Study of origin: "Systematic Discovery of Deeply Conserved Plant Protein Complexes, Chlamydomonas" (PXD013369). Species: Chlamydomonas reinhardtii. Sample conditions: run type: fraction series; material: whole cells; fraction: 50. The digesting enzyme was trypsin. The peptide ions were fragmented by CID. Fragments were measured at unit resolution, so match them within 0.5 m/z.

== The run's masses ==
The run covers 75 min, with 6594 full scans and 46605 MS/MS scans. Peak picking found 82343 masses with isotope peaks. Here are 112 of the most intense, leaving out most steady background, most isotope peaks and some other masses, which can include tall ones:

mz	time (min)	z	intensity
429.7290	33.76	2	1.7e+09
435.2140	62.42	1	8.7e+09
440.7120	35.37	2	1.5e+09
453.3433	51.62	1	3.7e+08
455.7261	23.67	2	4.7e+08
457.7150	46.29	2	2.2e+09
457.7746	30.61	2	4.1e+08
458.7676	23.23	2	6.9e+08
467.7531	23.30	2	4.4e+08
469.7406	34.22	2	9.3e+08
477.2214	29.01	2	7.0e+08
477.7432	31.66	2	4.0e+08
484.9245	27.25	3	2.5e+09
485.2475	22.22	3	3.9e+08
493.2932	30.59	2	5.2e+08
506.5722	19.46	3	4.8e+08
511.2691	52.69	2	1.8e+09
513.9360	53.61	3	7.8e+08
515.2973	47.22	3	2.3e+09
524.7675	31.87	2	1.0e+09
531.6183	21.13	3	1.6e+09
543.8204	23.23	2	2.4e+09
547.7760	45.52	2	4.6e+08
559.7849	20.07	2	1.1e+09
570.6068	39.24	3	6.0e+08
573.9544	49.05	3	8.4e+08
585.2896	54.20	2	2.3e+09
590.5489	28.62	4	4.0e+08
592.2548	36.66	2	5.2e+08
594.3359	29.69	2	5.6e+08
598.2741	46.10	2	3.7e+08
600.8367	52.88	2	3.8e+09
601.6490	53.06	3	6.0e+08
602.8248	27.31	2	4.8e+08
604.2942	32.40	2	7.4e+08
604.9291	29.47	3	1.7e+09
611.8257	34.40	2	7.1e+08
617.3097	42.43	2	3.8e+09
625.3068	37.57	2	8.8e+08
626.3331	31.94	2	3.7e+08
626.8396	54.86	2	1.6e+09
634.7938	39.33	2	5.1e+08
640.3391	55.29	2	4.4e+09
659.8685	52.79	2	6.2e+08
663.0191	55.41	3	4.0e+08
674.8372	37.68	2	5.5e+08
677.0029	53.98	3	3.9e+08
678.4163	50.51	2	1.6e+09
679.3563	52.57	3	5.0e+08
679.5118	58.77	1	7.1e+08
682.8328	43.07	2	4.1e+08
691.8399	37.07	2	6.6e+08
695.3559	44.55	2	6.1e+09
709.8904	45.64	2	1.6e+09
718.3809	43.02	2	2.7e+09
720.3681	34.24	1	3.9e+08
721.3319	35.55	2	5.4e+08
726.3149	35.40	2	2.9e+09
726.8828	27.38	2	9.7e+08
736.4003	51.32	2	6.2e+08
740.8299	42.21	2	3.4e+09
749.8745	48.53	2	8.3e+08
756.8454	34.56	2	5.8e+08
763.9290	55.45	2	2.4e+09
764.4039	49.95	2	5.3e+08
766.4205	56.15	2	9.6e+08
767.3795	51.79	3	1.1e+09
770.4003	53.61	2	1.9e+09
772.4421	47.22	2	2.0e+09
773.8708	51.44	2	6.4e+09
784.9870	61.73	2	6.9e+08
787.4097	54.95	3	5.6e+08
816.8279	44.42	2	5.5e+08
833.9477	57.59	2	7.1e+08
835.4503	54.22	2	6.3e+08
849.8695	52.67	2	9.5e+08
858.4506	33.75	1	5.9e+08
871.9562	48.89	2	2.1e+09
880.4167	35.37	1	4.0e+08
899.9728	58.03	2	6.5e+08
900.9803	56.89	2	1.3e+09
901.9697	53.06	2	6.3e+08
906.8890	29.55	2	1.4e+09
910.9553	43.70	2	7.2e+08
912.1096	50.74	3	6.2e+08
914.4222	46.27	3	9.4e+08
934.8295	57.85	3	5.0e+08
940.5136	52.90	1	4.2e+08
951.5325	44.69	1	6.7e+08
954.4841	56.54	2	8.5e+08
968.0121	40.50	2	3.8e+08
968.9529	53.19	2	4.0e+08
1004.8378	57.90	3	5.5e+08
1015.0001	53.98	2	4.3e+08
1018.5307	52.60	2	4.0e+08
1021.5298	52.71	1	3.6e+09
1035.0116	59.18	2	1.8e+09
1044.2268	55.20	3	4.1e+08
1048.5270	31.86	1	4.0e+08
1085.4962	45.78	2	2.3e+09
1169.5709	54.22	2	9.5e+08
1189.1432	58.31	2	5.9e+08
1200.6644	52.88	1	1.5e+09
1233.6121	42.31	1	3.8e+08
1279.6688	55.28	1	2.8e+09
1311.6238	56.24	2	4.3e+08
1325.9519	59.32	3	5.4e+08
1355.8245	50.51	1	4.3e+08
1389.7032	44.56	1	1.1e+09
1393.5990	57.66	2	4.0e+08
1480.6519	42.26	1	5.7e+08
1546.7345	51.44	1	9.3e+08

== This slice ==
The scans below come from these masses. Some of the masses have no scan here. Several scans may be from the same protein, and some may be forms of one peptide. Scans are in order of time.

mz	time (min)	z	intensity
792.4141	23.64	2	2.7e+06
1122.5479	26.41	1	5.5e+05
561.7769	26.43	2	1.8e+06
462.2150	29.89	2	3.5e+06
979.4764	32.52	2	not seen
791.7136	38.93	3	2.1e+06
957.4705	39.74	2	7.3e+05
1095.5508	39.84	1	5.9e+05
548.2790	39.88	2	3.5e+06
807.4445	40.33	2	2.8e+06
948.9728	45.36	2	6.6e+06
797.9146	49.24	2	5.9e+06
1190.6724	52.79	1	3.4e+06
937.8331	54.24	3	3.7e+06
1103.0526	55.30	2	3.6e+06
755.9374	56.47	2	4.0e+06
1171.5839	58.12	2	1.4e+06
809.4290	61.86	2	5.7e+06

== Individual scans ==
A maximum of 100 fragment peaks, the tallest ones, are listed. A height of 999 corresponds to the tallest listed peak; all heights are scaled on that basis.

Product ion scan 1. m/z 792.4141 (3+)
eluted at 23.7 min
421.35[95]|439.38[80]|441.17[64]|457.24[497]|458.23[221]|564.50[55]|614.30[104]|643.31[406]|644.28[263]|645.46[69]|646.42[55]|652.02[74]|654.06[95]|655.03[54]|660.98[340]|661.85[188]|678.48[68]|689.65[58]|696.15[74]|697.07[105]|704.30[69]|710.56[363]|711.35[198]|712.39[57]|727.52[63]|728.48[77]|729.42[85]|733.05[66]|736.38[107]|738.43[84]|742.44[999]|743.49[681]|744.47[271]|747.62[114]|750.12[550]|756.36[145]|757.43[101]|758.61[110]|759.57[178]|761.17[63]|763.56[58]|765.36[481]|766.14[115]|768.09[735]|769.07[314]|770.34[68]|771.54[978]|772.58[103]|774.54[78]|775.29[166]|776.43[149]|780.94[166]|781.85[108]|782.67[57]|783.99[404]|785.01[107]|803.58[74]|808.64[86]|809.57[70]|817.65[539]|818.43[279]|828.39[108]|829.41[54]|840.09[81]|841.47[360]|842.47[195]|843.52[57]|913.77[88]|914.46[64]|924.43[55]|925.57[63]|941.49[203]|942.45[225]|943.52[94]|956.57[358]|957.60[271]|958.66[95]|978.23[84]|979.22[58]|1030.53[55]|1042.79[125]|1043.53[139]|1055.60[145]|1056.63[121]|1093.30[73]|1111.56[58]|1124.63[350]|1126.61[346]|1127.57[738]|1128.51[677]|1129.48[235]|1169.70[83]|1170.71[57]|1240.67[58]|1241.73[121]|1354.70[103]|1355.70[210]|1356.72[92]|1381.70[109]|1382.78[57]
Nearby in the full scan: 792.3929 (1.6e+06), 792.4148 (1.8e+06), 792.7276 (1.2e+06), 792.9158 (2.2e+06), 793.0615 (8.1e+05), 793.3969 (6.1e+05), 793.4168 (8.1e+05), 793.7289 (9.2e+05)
Interpreted peaks: none
Peptide call: unknown

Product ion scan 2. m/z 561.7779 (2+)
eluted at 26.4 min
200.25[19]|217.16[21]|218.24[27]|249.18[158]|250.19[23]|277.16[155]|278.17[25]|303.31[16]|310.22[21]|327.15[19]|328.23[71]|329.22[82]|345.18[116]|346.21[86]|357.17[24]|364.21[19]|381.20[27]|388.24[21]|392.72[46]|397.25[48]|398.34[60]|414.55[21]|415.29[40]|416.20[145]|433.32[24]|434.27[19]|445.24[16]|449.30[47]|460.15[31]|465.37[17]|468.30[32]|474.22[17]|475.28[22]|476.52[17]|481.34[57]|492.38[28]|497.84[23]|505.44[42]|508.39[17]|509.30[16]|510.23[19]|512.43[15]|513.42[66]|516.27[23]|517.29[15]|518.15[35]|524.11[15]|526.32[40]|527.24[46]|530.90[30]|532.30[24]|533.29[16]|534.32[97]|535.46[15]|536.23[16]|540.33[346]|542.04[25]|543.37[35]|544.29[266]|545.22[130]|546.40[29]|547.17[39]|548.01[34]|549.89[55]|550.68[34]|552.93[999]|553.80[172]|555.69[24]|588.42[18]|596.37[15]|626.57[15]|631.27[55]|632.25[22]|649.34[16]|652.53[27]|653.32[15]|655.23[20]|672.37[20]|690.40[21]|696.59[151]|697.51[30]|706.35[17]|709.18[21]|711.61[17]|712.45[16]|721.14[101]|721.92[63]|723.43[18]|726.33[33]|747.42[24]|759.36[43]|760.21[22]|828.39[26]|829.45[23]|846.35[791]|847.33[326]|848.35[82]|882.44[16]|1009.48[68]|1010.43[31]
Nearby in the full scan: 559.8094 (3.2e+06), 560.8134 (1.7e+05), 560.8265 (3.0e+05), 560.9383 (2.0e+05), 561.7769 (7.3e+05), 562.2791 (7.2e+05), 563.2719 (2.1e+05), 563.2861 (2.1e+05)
Interpreted peaks: 310.22 y2, 397.25 y3, 468.30 y4, 631.27 y5, 759.36 y6, 846.35 y7, 1009.48 y8, 277.16 b2, 492.38 b4, 655.23 b5, 726.33 b6, 828.39 y7-H2O, 475.28 b4-NH3, 249.18 a2, 552.93 prec-H2O 2+, 632.25 y5 isotope, 760.21 y6 isotope, 847.33 y7 isotope, 1010.43 y8 isotope
Peptide call: IYSQYASYK
P(correct): 0.99

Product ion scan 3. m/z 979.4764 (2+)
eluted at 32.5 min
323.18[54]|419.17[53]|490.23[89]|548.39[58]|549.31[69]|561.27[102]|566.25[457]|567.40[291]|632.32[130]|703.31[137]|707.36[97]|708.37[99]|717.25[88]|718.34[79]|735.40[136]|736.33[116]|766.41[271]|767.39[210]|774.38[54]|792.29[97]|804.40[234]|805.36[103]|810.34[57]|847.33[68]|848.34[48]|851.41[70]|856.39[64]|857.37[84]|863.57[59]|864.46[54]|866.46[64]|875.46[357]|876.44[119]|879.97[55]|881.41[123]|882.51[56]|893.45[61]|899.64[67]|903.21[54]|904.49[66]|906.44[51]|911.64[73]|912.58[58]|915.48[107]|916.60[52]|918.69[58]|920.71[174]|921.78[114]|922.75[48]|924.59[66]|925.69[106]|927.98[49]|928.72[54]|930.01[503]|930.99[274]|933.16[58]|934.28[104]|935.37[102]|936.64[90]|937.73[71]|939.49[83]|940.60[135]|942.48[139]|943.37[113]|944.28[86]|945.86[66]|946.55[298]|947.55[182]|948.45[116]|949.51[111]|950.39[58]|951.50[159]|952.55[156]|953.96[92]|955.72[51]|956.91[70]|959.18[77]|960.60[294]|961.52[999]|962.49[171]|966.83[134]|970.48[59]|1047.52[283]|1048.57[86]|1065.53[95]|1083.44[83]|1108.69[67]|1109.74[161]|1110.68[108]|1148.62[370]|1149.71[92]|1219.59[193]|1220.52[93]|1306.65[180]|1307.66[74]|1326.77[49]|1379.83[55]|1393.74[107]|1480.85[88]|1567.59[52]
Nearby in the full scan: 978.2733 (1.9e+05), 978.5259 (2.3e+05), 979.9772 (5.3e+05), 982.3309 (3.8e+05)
Interpreted peaks: 419.17 y5, 490.23 y6, 561.27 y7, 632.32 y8, 703.31 y9, 804.40 y10, 875.46 y11, 946.55 y12, 1047.52 y13, 1148.62 y14, 1219.59 y15, 1306.65 y16, 1393.74 y17, 1480.85 y18, 856.39 y21 2+, 930.01 y22 2+, 810.34 b9, 1083.44 b12, 566.25 y14-H2O 2+, 792.29 b9-H2O, 893.45 b10-H2O, 1065.53 b12-H2O, 970.48 prec-H2O 2+, 805.36 y10 isotope, 876.44 y11 isotope, 947.55 y12 isotope, 1048.57 y13 isotope, 1149.71 y14 isotope, 1220.52 y15 isotope, 1307.66 y16 isotope
Peptide call: VFGSSSSSATTAATAAAAGSGAK
P(correct): 0.99

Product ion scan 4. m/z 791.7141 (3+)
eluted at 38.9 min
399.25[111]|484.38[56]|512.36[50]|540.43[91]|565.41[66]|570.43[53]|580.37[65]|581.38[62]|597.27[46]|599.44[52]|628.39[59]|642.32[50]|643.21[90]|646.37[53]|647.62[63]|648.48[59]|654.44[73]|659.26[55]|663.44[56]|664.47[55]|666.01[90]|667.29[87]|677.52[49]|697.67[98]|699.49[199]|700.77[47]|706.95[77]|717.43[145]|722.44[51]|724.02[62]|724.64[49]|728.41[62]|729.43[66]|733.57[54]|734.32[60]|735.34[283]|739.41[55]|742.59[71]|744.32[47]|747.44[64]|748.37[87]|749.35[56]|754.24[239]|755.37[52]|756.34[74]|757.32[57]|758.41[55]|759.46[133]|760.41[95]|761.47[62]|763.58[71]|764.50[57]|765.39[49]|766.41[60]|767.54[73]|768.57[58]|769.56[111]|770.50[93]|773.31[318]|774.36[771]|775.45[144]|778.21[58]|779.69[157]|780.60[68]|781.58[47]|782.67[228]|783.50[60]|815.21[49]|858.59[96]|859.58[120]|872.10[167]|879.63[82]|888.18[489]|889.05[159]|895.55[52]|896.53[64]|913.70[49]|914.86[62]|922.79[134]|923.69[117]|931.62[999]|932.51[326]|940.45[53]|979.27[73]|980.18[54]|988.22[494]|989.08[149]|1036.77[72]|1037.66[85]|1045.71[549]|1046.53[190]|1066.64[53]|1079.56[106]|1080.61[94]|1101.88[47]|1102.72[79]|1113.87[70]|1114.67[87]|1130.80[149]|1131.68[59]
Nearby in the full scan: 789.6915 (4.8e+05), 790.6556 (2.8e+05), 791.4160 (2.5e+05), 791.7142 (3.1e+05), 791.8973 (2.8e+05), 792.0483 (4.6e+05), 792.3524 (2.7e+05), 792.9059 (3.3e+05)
Interpreted peaks: 565.41 y4, 1079.56 y9, 540.43 y9 2+, 666.01 y11 2+, 779.69 y13 2+, 859.58 y14 2+, 888.18 y15 2+, 931.62 y16 2+, 988.22 y17 2+, 1045.71 y18 2+, 697.67 y18 3+, 735.34 y19 3+, 1130.80 y20 2+, 754.24 y20 3+, 399.25 b4, 512.36 b5, 599.44 b6
Peptide call: LGLDLSGC(cam)NIHNPNTSDRFDK
P(correct): 0.99

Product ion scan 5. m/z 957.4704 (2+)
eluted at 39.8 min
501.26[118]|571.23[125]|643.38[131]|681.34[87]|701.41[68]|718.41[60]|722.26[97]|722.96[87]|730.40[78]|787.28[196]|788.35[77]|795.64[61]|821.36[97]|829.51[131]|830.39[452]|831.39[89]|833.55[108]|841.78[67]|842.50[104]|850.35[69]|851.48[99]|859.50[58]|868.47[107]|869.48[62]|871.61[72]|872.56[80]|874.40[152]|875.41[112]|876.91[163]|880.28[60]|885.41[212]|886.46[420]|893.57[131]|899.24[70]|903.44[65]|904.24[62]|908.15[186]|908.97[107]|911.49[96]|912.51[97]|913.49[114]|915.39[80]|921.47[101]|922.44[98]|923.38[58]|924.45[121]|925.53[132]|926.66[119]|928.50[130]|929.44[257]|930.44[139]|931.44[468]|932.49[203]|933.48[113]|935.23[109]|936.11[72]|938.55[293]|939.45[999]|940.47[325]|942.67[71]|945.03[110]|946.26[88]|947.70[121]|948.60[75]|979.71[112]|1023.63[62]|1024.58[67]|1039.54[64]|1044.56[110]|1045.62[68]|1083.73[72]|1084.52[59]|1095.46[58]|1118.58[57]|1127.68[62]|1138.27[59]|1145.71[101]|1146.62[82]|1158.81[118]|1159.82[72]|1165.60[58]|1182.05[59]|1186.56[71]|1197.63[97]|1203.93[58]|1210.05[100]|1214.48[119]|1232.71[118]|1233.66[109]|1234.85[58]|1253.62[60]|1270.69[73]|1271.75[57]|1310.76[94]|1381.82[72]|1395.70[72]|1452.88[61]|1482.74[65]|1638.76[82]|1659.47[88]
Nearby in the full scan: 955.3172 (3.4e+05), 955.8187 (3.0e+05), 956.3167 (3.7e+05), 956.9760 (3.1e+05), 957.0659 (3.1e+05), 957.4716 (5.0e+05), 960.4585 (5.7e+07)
Interpreted peaks: 643.38 y6, 730.40 y7, 787.28 y8, 874.40 y9, 931.44 y10, 1044.56 y11, 1145.71 y12, 1232.71 y13, 1395.70 y14, 1482.74 y15, 681.34 b6, 1039.54 b10, 1270.69 b13, 1638.76 b17, 913.49 y10-H2O, 1127.68 y12-H2O, 851.48 b8-H2O, 1165.60 b12-H2O, 788.35 y8 isotope, 932.49 y10 isotope, 1045.62 y11 isotope, 1146.62 y12 isotope, 1233.66 y13 isotope, 1271.75 b13 isotope
Peptide call: VAM(ox)LSYSTLGSGSGPDVQK picked at isotope +1
P(correct): 0.99

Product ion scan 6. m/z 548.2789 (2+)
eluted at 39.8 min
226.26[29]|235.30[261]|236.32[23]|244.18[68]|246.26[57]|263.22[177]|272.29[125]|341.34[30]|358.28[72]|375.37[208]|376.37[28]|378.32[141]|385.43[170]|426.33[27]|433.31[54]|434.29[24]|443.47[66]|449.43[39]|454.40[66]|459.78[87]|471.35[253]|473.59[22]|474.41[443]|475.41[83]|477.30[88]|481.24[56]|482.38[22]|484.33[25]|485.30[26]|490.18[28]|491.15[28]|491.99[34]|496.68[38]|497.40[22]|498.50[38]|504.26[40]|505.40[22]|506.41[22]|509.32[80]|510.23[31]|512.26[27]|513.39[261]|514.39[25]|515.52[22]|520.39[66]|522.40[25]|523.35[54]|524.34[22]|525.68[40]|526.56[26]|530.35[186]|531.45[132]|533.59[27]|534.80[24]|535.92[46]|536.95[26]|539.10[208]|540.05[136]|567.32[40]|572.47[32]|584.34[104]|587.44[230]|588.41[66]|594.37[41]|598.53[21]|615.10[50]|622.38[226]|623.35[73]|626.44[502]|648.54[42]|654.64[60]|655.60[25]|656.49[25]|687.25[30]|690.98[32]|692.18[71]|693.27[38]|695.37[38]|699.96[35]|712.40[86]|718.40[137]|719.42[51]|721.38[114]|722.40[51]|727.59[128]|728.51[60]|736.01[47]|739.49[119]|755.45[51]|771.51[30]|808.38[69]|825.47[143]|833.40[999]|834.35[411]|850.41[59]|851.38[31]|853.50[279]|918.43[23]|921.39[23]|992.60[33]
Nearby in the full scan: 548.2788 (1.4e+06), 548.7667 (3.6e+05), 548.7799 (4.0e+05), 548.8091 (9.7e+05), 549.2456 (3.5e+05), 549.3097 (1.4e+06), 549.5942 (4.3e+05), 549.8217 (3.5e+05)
Interpreted peaks: 246.26 y2, 375.37 y3, 474.41 y4, 587.44 y5, 718.40 y6, 833.40 y7, 263.22 b2, 378.32 b3, 509.32 b4, 622.38 b5, 721.38 b6, 850.41 b7, 921.39 b8, 358.28 y3-NH3, 235.30 a2, 376.37 y3 isotope, 475.41 y4 isotope, 510.23 b4 isotope, 588.41 y5 isotope, 623.35 b5 isotope, 719.42 y6 isotope, 722.40 b6 isotope, 834.35 y7 isotope, 851.38 b7 isotope
Peptide call: YVDMLVEAR
P(correct): 0.99

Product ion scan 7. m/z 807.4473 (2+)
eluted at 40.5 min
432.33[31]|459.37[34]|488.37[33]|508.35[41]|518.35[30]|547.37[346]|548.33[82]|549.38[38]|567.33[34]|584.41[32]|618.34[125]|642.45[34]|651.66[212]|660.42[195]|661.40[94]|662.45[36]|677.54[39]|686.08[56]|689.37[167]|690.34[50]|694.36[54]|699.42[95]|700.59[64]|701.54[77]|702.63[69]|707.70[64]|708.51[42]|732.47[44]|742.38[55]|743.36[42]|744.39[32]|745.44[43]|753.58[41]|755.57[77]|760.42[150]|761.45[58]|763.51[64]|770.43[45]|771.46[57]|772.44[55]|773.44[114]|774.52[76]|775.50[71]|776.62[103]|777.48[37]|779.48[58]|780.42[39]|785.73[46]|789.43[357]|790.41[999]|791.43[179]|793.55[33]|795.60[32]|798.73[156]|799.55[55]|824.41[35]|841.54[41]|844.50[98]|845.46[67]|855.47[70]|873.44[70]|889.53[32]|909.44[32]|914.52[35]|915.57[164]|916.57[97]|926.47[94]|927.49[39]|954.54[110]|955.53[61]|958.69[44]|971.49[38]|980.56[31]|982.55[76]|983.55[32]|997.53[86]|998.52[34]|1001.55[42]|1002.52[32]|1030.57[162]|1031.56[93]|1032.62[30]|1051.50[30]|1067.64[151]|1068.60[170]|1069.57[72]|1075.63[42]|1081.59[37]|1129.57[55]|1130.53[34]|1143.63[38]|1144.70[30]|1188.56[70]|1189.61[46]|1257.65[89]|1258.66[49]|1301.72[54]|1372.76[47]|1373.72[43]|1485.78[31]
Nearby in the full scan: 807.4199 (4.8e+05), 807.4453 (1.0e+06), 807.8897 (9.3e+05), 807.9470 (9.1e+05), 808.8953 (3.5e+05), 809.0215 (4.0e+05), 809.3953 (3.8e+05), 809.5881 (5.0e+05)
Interpreted peaks: 547.37 y5, 660.42 y6, 773.44 y7, 844.50 y8, 915.57 y9, 1030.57 y10, 1143.63 y11, 1257.65 y12, 1372.76 y13, 1485.78 y14, 584.41 b5, 699.42 b6, 770.43 b7, 841.54 b8, 954.54 b9, 1067.64 b10, 432.33 y4-H2O, 642.45 y6-H2O, 567.33 b5-NH3, 824.41 b8-NH3, 798.73 prec-H2O 2+, 548.33 y5 isotope, 661.40 y6 isotope, 845.46 y8 isotope, 916.57 y9 isotope, 955.53 b9 isotope, 1031.56 y10 isotope, 1144.70 y11 isotope, 1258.66 y12 isotope, 1373.72 y13 isotope
Peptide call: KLDNLDAAILPSSTR
P(correct): 0.99

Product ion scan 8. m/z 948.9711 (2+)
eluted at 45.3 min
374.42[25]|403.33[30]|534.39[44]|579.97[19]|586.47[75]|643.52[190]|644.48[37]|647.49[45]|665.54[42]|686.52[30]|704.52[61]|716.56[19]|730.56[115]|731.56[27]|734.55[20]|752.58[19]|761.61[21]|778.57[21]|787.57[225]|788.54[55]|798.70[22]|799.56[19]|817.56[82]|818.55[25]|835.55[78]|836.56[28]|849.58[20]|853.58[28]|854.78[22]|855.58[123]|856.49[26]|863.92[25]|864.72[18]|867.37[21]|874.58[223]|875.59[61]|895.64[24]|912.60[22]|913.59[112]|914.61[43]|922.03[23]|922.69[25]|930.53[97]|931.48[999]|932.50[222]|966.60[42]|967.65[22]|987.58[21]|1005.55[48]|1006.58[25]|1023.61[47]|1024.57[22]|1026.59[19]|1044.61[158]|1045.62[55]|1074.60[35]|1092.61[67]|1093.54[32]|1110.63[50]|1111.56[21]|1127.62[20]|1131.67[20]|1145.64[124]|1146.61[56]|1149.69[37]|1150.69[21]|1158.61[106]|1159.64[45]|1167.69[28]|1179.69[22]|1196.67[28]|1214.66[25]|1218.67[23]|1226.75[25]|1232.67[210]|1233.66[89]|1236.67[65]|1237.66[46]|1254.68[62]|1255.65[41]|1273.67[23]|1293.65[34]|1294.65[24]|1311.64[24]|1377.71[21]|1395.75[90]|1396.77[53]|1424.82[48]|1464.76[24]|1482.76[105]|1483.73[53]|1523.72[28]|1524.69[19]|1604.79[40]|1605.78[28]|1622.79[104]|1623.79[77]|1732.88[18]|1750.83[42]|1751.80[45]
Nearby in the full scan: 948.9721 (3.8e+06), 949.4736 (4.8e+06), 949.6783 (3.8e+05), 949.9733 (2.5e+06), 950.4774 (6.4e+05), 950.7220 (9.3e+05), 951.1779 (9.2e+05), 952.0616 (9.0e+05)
Interpreted peaks: 374.42 y3, 586.47 y5, 643.52 y6, 730.56 y7, 787.57 y8, 874.58 y9, 931.48 y10, 1044.61 y11, 1145.64 y12, 1232.67 y13, 1395.75 y14, 1482.76 y15, 665.54 b6, 853.58 b8, 966.60 b9, 1023.61 b10, 1110.63 b11, 1167.69 b12, 1254.68 b13, 1311.64 b14, 1523.72 b16, 1622.79 b17, 1750.83 b18, 913.59 y10-H2O, 1026.59 y11-H2O, 1127.62 y12-H2O, 1214.66 y13-H2O, 1377.71 y14-H2O, 1464.76 y15-H2O, 647.49 b6-H2O, 734.55 b7-H2O, 835.55 b8-H2O, 1005.55 b10-H2O, 1092.61 b11-H2O, 1149.69 b12-H2O, 1236.67 b13-H2O, 1293.65 b14-H2O, 1604.79 b17-H2O, 1732.88 b18-H2O, 644.48 y6 isotope, 731.56 y7 isotope, 788.54 y8 isotope, 836.56 b8-H2O isotope, 875.59 y9 isotope, 914.61 y10-H2O isotope, 932.50 y10 isotope, 967.65 b9 isotope, 1006.58 b10-H2O isotope, 1024.57 b10 isotope, 1045.62 y11 isotope, 1093.54 b11-H2O isotope, 1111.56 b11 isotope, 1146.61 y12 isotope, 1150.69 b12-H2O isotope, 1233.66 y13 isotope, 1237.66 b13-H2O isotope, 1255.65 b13 isotope, 1294.65 b14-H2O isotope, 1396.77 y14 isotope, 1483.73 y15 isotope, 1524.69 b16 isotope, 1605.78 b17-H2O isotope, 1623.79 b17 isotope, 1751.80 b18 isotope
Peptide call: VAMLSYSTLGSGSGPDVQK
P(correct): 0.99

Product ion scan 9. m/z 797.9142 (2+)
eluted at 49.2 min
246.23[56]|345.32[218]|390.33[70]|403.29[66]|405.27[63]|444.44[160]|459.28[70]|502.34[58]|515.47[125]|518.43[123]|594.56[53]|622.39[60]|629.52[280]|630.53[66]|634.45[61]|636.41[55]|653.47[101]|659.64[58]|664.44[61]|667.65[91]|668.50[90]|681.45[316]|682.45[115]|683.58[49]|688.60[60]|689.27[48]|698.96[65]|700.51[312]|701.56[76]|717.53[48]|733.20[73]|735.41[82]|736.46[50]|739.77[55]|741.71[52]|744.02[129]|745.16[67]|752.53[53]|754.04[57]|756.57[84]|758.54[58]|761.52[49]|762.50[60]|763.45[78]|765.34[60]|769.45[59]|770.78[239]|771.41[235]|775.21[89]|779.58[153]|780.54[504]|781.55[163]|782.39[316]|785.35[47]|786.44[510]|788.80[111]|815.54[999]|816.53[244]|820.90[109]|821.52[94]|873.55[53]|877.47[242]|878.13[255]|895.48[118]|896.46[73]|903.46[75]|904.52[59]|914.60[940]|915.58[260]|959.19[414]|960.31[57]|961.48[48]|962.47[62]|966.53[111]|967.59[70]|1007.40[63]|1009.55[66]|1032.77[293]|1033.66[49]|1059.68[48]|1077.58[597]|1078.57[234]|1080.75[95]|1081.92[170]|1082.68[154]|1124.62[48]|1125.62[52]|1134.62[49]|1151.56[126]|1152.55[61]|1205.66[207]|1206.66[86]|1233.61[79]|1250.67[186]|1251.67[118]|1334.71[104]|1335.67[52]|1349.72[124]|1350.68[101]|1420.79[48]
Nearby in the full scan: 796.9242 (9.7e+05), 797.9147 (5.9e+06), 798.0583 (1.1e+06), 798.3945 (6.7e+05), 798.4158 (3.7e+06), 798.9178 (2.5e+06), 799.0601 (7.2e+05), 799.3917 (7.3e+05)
Interpreted peaks: 246.23 y2, 345.32 y3, 444.44 y4, 515.47 y5, 629.52 y6, 700.51 y7, 815.54 y8, 914.60 y9, 1077.58 y10, 1205.66 y11, 1334.71 y12, 390.33 b3, 518.43 b4, 681.45 b5, 780.54 b6, 895.48 b7, 966.53 b8, 1151.56 b10, 1250.67 b11, 1349.72 b12, 1420.79 b13, 1059.68 y10-H2O, 664.44 b5-NH3, 762.50 b6-H2O, 763.45 b6-NH3, 877.47 b7-H2O, 1134.62 b10-NH3, 1233.61 b11-NH3, 653.47 a5, 752.53 a6, 630.53 y6 isotope, 682.45 b5 isotope, 701.56 y7 isotope, 781.55 b6 isotope, 816.53 y8 isotope, 896.46 b7 isotope, 915.58 y9 isotope, 967.59 b8 isotope, 1078.57 y10 isotope, 1152.55 b10 isotope, 1206.66 y11 isotope, 1251.67 b11 isotope, 1335.67 y12 isotope, 1350.68 b12 isotope
Peptide call: LFEQYVDANAVVAR
P(correct): 0.99

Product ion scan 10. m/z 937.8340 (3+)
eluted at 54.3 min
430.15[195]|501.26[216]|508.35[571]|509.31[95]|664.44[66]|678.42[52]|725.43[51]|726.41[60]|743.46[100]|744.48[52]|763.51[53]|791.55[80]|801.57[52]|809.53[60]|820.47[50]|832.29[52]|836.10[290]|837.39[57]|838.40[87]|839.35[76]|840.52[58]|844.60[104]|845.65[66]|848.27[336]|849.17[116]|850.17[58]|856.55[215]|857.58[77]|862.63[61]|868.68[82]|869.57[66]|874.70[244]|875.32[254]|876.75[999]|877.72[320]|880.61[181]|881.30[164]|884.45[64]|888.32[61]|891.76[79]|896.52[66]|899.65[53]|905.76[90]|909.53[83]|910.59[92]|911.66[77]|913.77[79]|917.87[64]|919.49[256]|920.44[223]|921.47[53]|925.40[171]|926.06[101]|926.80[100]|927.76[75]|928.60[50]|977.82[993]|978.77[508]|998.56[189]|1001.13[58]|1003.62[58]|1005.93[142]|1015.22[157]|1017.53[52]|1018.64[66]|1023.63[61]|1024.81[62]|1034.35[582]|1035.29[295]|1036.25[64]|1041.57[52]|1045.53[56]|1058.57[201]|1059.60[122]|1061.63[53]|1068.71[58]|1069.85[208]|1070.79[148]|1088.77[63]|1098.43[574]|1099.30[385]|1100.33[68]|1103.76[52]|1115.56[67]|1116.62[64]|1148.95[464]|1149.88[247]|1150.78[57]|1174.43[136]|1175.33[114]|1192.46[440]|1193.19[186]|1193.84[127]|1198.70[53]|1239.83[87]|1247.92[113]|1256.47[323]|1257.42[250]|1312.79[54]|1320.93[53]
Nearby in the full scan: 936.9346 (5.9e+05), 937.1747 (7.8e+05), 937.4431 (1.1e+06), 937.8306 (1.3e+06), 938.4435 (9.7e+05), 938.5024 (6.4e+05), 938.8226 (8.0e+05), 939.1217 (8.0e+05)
Interpreted peaks: 848.27 y15 2+, 876.75 y16 2+, 977.82 y18 2+, 1034.35 y19 2+, 1148.95 y22 2+, 1192.46 y23 2+, 1256.47 y24 2+, 743.46 b8, 856.55 b9, 1058.57 b11, 1115.56 b12, 1005.93 b20 2+, 1103.76 b22 2+, 725.43 b8-H2O, 909.53 b10-H2O, 838.40 b9-H2O or y24 3+, 1098.43 y21 2+ or b12-NH3, 744.48 b8 isotope, 857.58 b9 isotope, 1059.60 b11 isotope
Peptide call: AVQQSTGAIAMGPVMQGLLRPVN(deam)DLSR picked at isotope +1
P(correct): 0.55
Runners-up: AVQQSTGAIAMGPVMQGLLRPVNDLSR picked at isotope +2 (0.30)

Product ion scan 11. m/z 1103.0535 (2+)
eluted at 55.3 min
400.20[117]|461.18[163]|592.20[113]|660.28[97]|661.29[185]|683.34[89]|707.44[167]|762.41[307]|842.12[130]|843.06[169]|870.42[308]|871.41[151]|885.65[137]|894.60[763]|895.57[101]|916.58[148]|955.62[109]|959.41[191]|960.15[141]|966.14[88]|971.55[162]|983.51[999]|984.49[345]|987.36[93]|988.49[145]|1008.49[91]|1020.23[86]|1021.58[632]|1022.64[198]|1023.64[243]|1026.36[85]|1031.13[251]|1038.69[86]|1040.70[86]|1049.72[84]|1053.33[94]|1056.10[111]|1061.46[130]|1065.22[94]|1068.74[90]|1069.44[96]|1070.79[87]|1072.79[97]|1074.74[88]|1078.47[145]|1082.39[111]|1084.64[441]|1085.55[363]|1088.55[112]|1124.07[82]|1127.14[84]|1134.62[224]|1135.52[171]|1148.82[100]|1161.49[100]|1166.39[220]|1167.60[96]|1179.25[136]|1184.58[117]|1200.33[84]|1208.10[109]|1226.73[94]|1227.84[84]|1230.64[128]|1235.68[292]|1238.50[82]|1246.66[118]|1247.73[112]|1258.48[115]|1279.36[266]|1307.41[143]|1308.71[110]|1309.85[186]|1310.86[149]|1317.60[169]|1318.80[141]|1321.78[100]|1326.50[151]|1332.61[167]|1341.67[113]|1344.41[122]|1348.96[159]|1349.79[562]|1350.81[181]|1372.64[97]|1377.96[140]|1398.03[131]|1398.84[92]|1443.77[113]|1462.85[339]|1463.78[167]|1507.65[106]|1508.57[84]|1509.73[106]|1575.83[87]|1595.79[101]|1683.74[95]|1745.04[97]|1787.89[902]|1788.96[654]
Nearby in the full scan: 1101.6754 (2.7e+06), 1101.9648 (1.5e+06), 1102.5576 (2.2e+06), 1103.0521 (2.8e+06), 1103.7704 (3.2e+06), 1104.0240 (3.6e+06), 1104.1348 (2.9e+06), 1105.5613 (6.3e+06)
Interpreted peaks: 461.18 y4, 661.29 y6, 762.41 y7, 1021.58 y9, 1134.62 y10, 1235.68 y11, 1349.79 y12, 1462.85 y13, 1575.83 y14, 1787.89 y16, 894.60 y16 2+, 1074.74 y19 2+, 1184.58 b11, 1443.77 b13, 1745.04 b16, 400.20 b4-H2O, 1022.64 y9 isotope, 1135.52 y10 isotope, 1350.81 y12 isotope, 1463.78 y13 isotope, 1788.96 y16 isotope
Peptide call: GC(cam)TVPDIINTIC(cam)VTSIQASR
P(correct): 0.99

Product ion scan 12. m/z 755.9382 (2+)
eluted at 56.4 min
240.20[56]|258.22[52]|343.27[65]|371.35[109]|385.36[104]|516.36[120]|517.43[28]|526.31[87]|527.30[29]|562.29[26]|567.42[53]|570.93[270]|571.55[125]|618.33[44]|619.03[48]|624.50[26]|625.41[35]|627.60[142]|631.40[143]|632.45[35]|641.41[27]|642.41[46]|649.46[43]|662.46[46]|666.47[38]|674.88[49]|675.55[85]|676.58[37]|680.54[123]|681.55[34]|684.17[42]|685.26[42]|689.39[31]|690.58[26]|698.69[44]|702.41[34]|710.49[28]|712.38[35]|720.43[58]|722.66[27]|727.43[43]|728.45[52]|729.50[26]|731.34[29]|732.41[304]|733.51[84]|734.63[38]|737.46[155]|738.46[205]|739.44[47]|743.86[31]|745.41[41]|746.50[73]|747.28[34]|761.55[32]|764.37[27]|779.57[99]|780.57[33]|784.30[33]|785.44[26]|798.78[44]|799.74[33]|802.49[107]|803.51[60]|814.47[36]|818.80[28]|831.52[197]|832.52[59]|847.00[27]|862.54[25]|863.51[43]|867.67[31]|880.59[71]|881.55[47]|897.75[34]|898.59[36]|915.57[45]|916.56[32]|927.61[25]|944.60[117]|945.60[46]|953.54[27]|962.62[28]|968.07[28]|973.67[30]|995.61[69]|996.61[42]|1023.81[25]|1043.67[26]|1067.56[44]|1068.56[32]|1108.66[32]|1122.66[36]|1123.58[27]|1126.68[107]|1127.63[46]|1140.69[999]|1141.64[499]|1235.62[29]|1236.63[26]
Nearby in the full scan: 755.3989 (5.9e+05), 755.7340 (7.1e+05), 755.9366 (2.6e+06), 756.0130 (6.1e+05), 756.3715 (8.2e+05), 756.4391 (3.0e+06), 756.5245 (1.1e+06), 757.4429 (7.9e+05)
Interpreted peaks: 385.36 y3, 516.36 y4, 631.40 y5, 732.41 y6, 831.52 y7, 944.60 y8, 1043.67 y9, 1140.69 y10, 570.93 y10 2+, 627.60 y11 2+, 258.22 b3, 371.35 b4, 567.42 b6, 680.54 b7, 779.57 b8, 880.59 b9, 995.61 b10, 1126.68 b11, 814.47 y7-NH3, 927.61 y8-NH3, 1122.66 y10-H2O, 240.20 b3-H2O, 662.46 b7-H2O, 761.55 b8-H2O, 862.54 b9-H2O, 1108.66 b11-H2O, 343.27 a4, 517.43 y4 isotope, 632.45 y5 isotope, 681.55 b7 isotope, 733.51 y6 isotope, 780.57 b8 isotope, 832.52 y7 isotope, 881.55 b9 isotope, 945.60 y8 isotope, 996.61 b10 isotope, 1123.58 y10-H2O isotope, 1127.63 b11 isotope, 1141.64 y10 isotope
Peptide call: GSLLPVLVTDMPLR
P(correct): 0.99

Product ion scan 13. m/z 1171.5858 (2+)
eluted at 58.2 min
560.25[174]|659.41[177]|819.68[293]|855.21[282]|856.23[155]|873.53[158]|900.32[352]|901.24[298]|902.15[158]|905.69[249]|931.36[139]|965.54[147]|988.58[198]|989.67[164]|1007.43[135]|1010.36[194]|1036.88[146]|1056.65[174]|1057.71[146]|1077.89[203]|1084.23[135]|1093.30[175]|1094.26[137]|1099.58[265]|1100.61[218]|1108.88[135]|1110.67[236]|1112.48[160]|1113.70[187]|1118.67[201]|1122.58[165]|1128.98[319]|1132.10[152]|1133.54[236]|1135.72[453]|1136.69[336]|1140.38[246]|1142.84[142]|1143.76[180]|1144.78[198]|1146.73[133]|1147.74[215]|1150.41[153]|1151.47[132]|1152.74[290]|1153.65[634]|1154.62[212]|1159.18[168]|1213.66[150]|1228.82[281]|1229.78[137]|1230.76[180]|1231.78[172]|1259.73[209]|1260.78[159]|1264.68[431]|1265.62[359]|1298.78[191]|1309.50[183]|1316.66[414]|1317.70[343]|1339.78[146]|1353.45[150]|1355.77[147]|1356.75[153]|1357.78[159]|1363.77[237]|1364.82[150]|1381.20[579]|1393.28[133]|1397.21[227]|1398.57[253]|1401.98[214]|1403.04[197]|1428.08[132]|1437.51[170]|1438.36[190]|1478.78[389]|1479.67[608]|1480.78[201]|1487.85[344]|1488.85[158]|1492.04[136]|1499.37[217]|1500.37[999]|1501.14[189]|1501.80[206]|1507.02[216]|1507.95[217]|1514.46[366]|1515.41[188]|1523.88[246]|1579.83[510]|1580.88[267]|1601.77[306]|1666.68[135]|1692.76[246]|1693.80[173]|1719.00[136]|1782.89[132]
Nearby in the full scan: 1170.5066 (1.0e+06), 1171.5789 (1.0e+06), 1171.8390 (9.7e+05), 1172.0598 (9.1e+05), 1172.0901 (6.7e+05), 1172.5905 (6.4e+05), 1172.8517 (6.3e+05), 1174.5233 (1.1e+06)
Interpreted peaks: 560.25 y5, 659.41 y6, 873.53 y8, 988.58 y9, 1135.72 y10, 1264.68 y11, 1363.77 y12, 1478.78 y13, 1579.83 y14, 1692.76 y15, 1136.69 y10 isotope, 1265.62 y11 isotope, 1364.82 y12 isotope, 1580.88 y14 isotope, 1693.80 y15 isotope
Peptide call: LYGDSLLTDVEFDDVVVASQR picked at isotope +1
P(correct): 0.90

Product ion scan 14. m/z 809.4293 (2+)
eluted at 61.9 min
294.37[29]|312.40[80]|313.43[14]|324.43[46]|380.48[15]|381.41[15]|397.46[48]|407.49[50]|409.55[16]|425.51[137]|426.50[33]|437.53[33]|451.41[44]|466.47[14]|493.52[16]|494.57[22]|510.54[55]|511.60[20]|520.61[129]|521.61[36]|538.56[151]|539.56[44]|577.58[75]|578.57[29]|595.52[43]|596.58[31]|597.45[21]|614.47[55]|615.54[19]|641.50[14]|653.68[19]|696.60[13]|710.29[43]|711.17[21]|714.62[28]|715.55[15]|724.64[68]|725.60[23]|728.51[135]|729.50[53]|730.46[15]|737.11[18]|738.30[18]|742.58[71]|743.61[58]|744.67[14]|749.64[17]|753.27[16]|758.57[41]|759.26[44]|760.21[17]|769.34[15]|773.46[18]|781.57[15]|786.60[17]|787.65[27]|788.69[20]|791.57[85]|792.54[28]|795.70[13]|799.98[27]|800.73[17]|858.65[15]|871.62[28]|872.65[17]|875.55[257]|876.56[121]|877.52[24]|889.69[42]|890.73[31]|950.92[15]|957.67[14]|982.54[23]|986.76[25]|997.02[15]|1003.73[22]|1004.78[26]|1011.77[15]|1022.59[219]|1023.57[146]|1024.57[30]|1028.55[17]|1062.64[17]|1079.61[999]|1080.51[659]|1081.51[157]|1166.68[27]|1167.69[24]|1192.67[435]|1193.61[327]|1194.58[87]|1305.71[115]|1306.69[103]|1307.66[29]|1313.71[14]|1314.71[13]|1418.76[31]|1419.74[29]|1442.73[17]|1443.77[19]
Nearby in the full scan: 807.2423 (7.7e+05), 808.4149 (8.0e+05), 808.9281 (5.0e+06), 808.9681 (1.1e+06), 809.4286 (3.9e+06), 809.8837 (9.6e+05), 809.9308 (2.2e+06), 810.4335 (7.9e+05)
Interpreted peaks: 451.41 y3, 614.47 y4, 728.51 y5, 875.55 y6, 1022.59 y7, 1079.61 y8, 1192.67 y9, 1305.71 y10, 758.57 y12 2+, 312.40 b3, 425.51 b4, 538.56 b5, 595.52 b6, 742.58 b7, 889.69 b8, 1003.73 b9, 1166.68 b10, 294.37 b3-H2O, 407.49 b4-H2O, 520.61 b5-H2O, 577.58 b6-H2O, 724.64 b7-H2O, 871.62 b8-H2O, 986.76 b9-NH3, 397.46 a4, 510.54 a5, 714.62 a7, 426.50 b4 isotope, 521.61 b5-H2O isotope, 539.56 b5 isotope, 578.57 b6-H2O isotope, 615.54 y4 isotope, 725.60 b7-H2O isotope, 729.50 y5 isotope, 872.65 b8-H2O isotope, 876.56 y6 isotope, 1023.57 y7 isotope, 1080.51 y8 isotope, 1167.69 b10 isotope, 1193.61 y9 isotope, 1306.69 y10 isotope
Peptide call: TPLLLGFFNYFER picked at isotope +1
P(correct): 0.99

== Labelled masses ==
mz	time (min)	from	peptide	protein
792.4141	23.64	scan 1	not assigned	-
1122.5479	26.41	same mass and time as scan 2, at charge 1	IYSQYASYK	Phosphate acetyltransferase (A8IZZ9)
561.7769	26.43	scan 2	IYSQYASYK	Phosphate acetyltransferase (A8IZZ9)
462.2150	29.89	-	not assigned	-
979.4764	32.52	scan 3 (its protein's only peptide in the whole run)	VFGSSSSSATTAATAAAAGSGAK	U3 small nucleolar RNA-associated protein 25 (A0A2K3DU20) (rests on one peptide)
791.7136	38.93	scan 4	LGLDLSGC(cam)NIHNPNTSDRFDK	Phosphate acetyltransferase (A8IZZ9)
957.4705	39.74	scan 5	VAM(ox)LSYSTLGSGSGPDVQK picked at isotope +1	Phosphate acetyltransferase (A8IZZ9)
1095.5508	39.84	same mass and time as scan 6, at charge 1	YVDMLVEAR	Phosphate acetyltransferase (A8IZZ9)
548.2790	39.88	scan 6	YVDMLVEAR	Phosphate acetyltransferase (A8IZZ9)
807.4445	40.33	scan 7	KLDNLDAAILPSSTR	Phosphate acetyltransferase (A8IZZ9)
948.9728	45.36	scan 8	VAMLSYSTLGSGSGPDVQK	Phosphate acetyltransferase (A8IZZ9)
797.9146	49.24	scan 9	LFEQYVDANAVVAR	Phosphate acetyltransferase (A8IZZ9)
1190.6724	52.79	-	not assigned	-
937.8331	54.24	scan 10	AVQQSTGAIAMGPVMQGLLRPVN(deam)DLSR picked at isotope +1 (uncertain)	Phosphate acetyltransferase (A8IZZ9)
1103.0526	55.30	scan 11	GC(cam)TVPDIINTIC(cam)VTSIQASR	Phosphate acetyltransferase (A8IZZ9)
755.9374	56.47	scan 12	GSLLPVLVTDMPLR	Phosphate acetyltransferase (A8IZZ9)
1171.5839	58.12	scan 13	LYGDSLLTDVEFDDVVVASQR picked at isotope +1	Phosphate acetyltransferase (A8IZZ9)
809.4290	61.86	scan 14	TPLLLGFFNYFER picked at isotope +1	Phosphate acetyltransferase (A8IZZ9)

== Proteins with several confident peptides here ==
- Scans 2, 4, 5, 6, 7, 8, 9, 10, 11, 12, 13 and 14: 11 peptides of Phosphate acetyltransferase (CHLRE_09g396650v5, A8IZZ9). These scans cover residues 75-87, 154-162, 285-305, 385-398, 403-417, 425-438, 509-538, 648-666 and 729-775 of its 792 residues.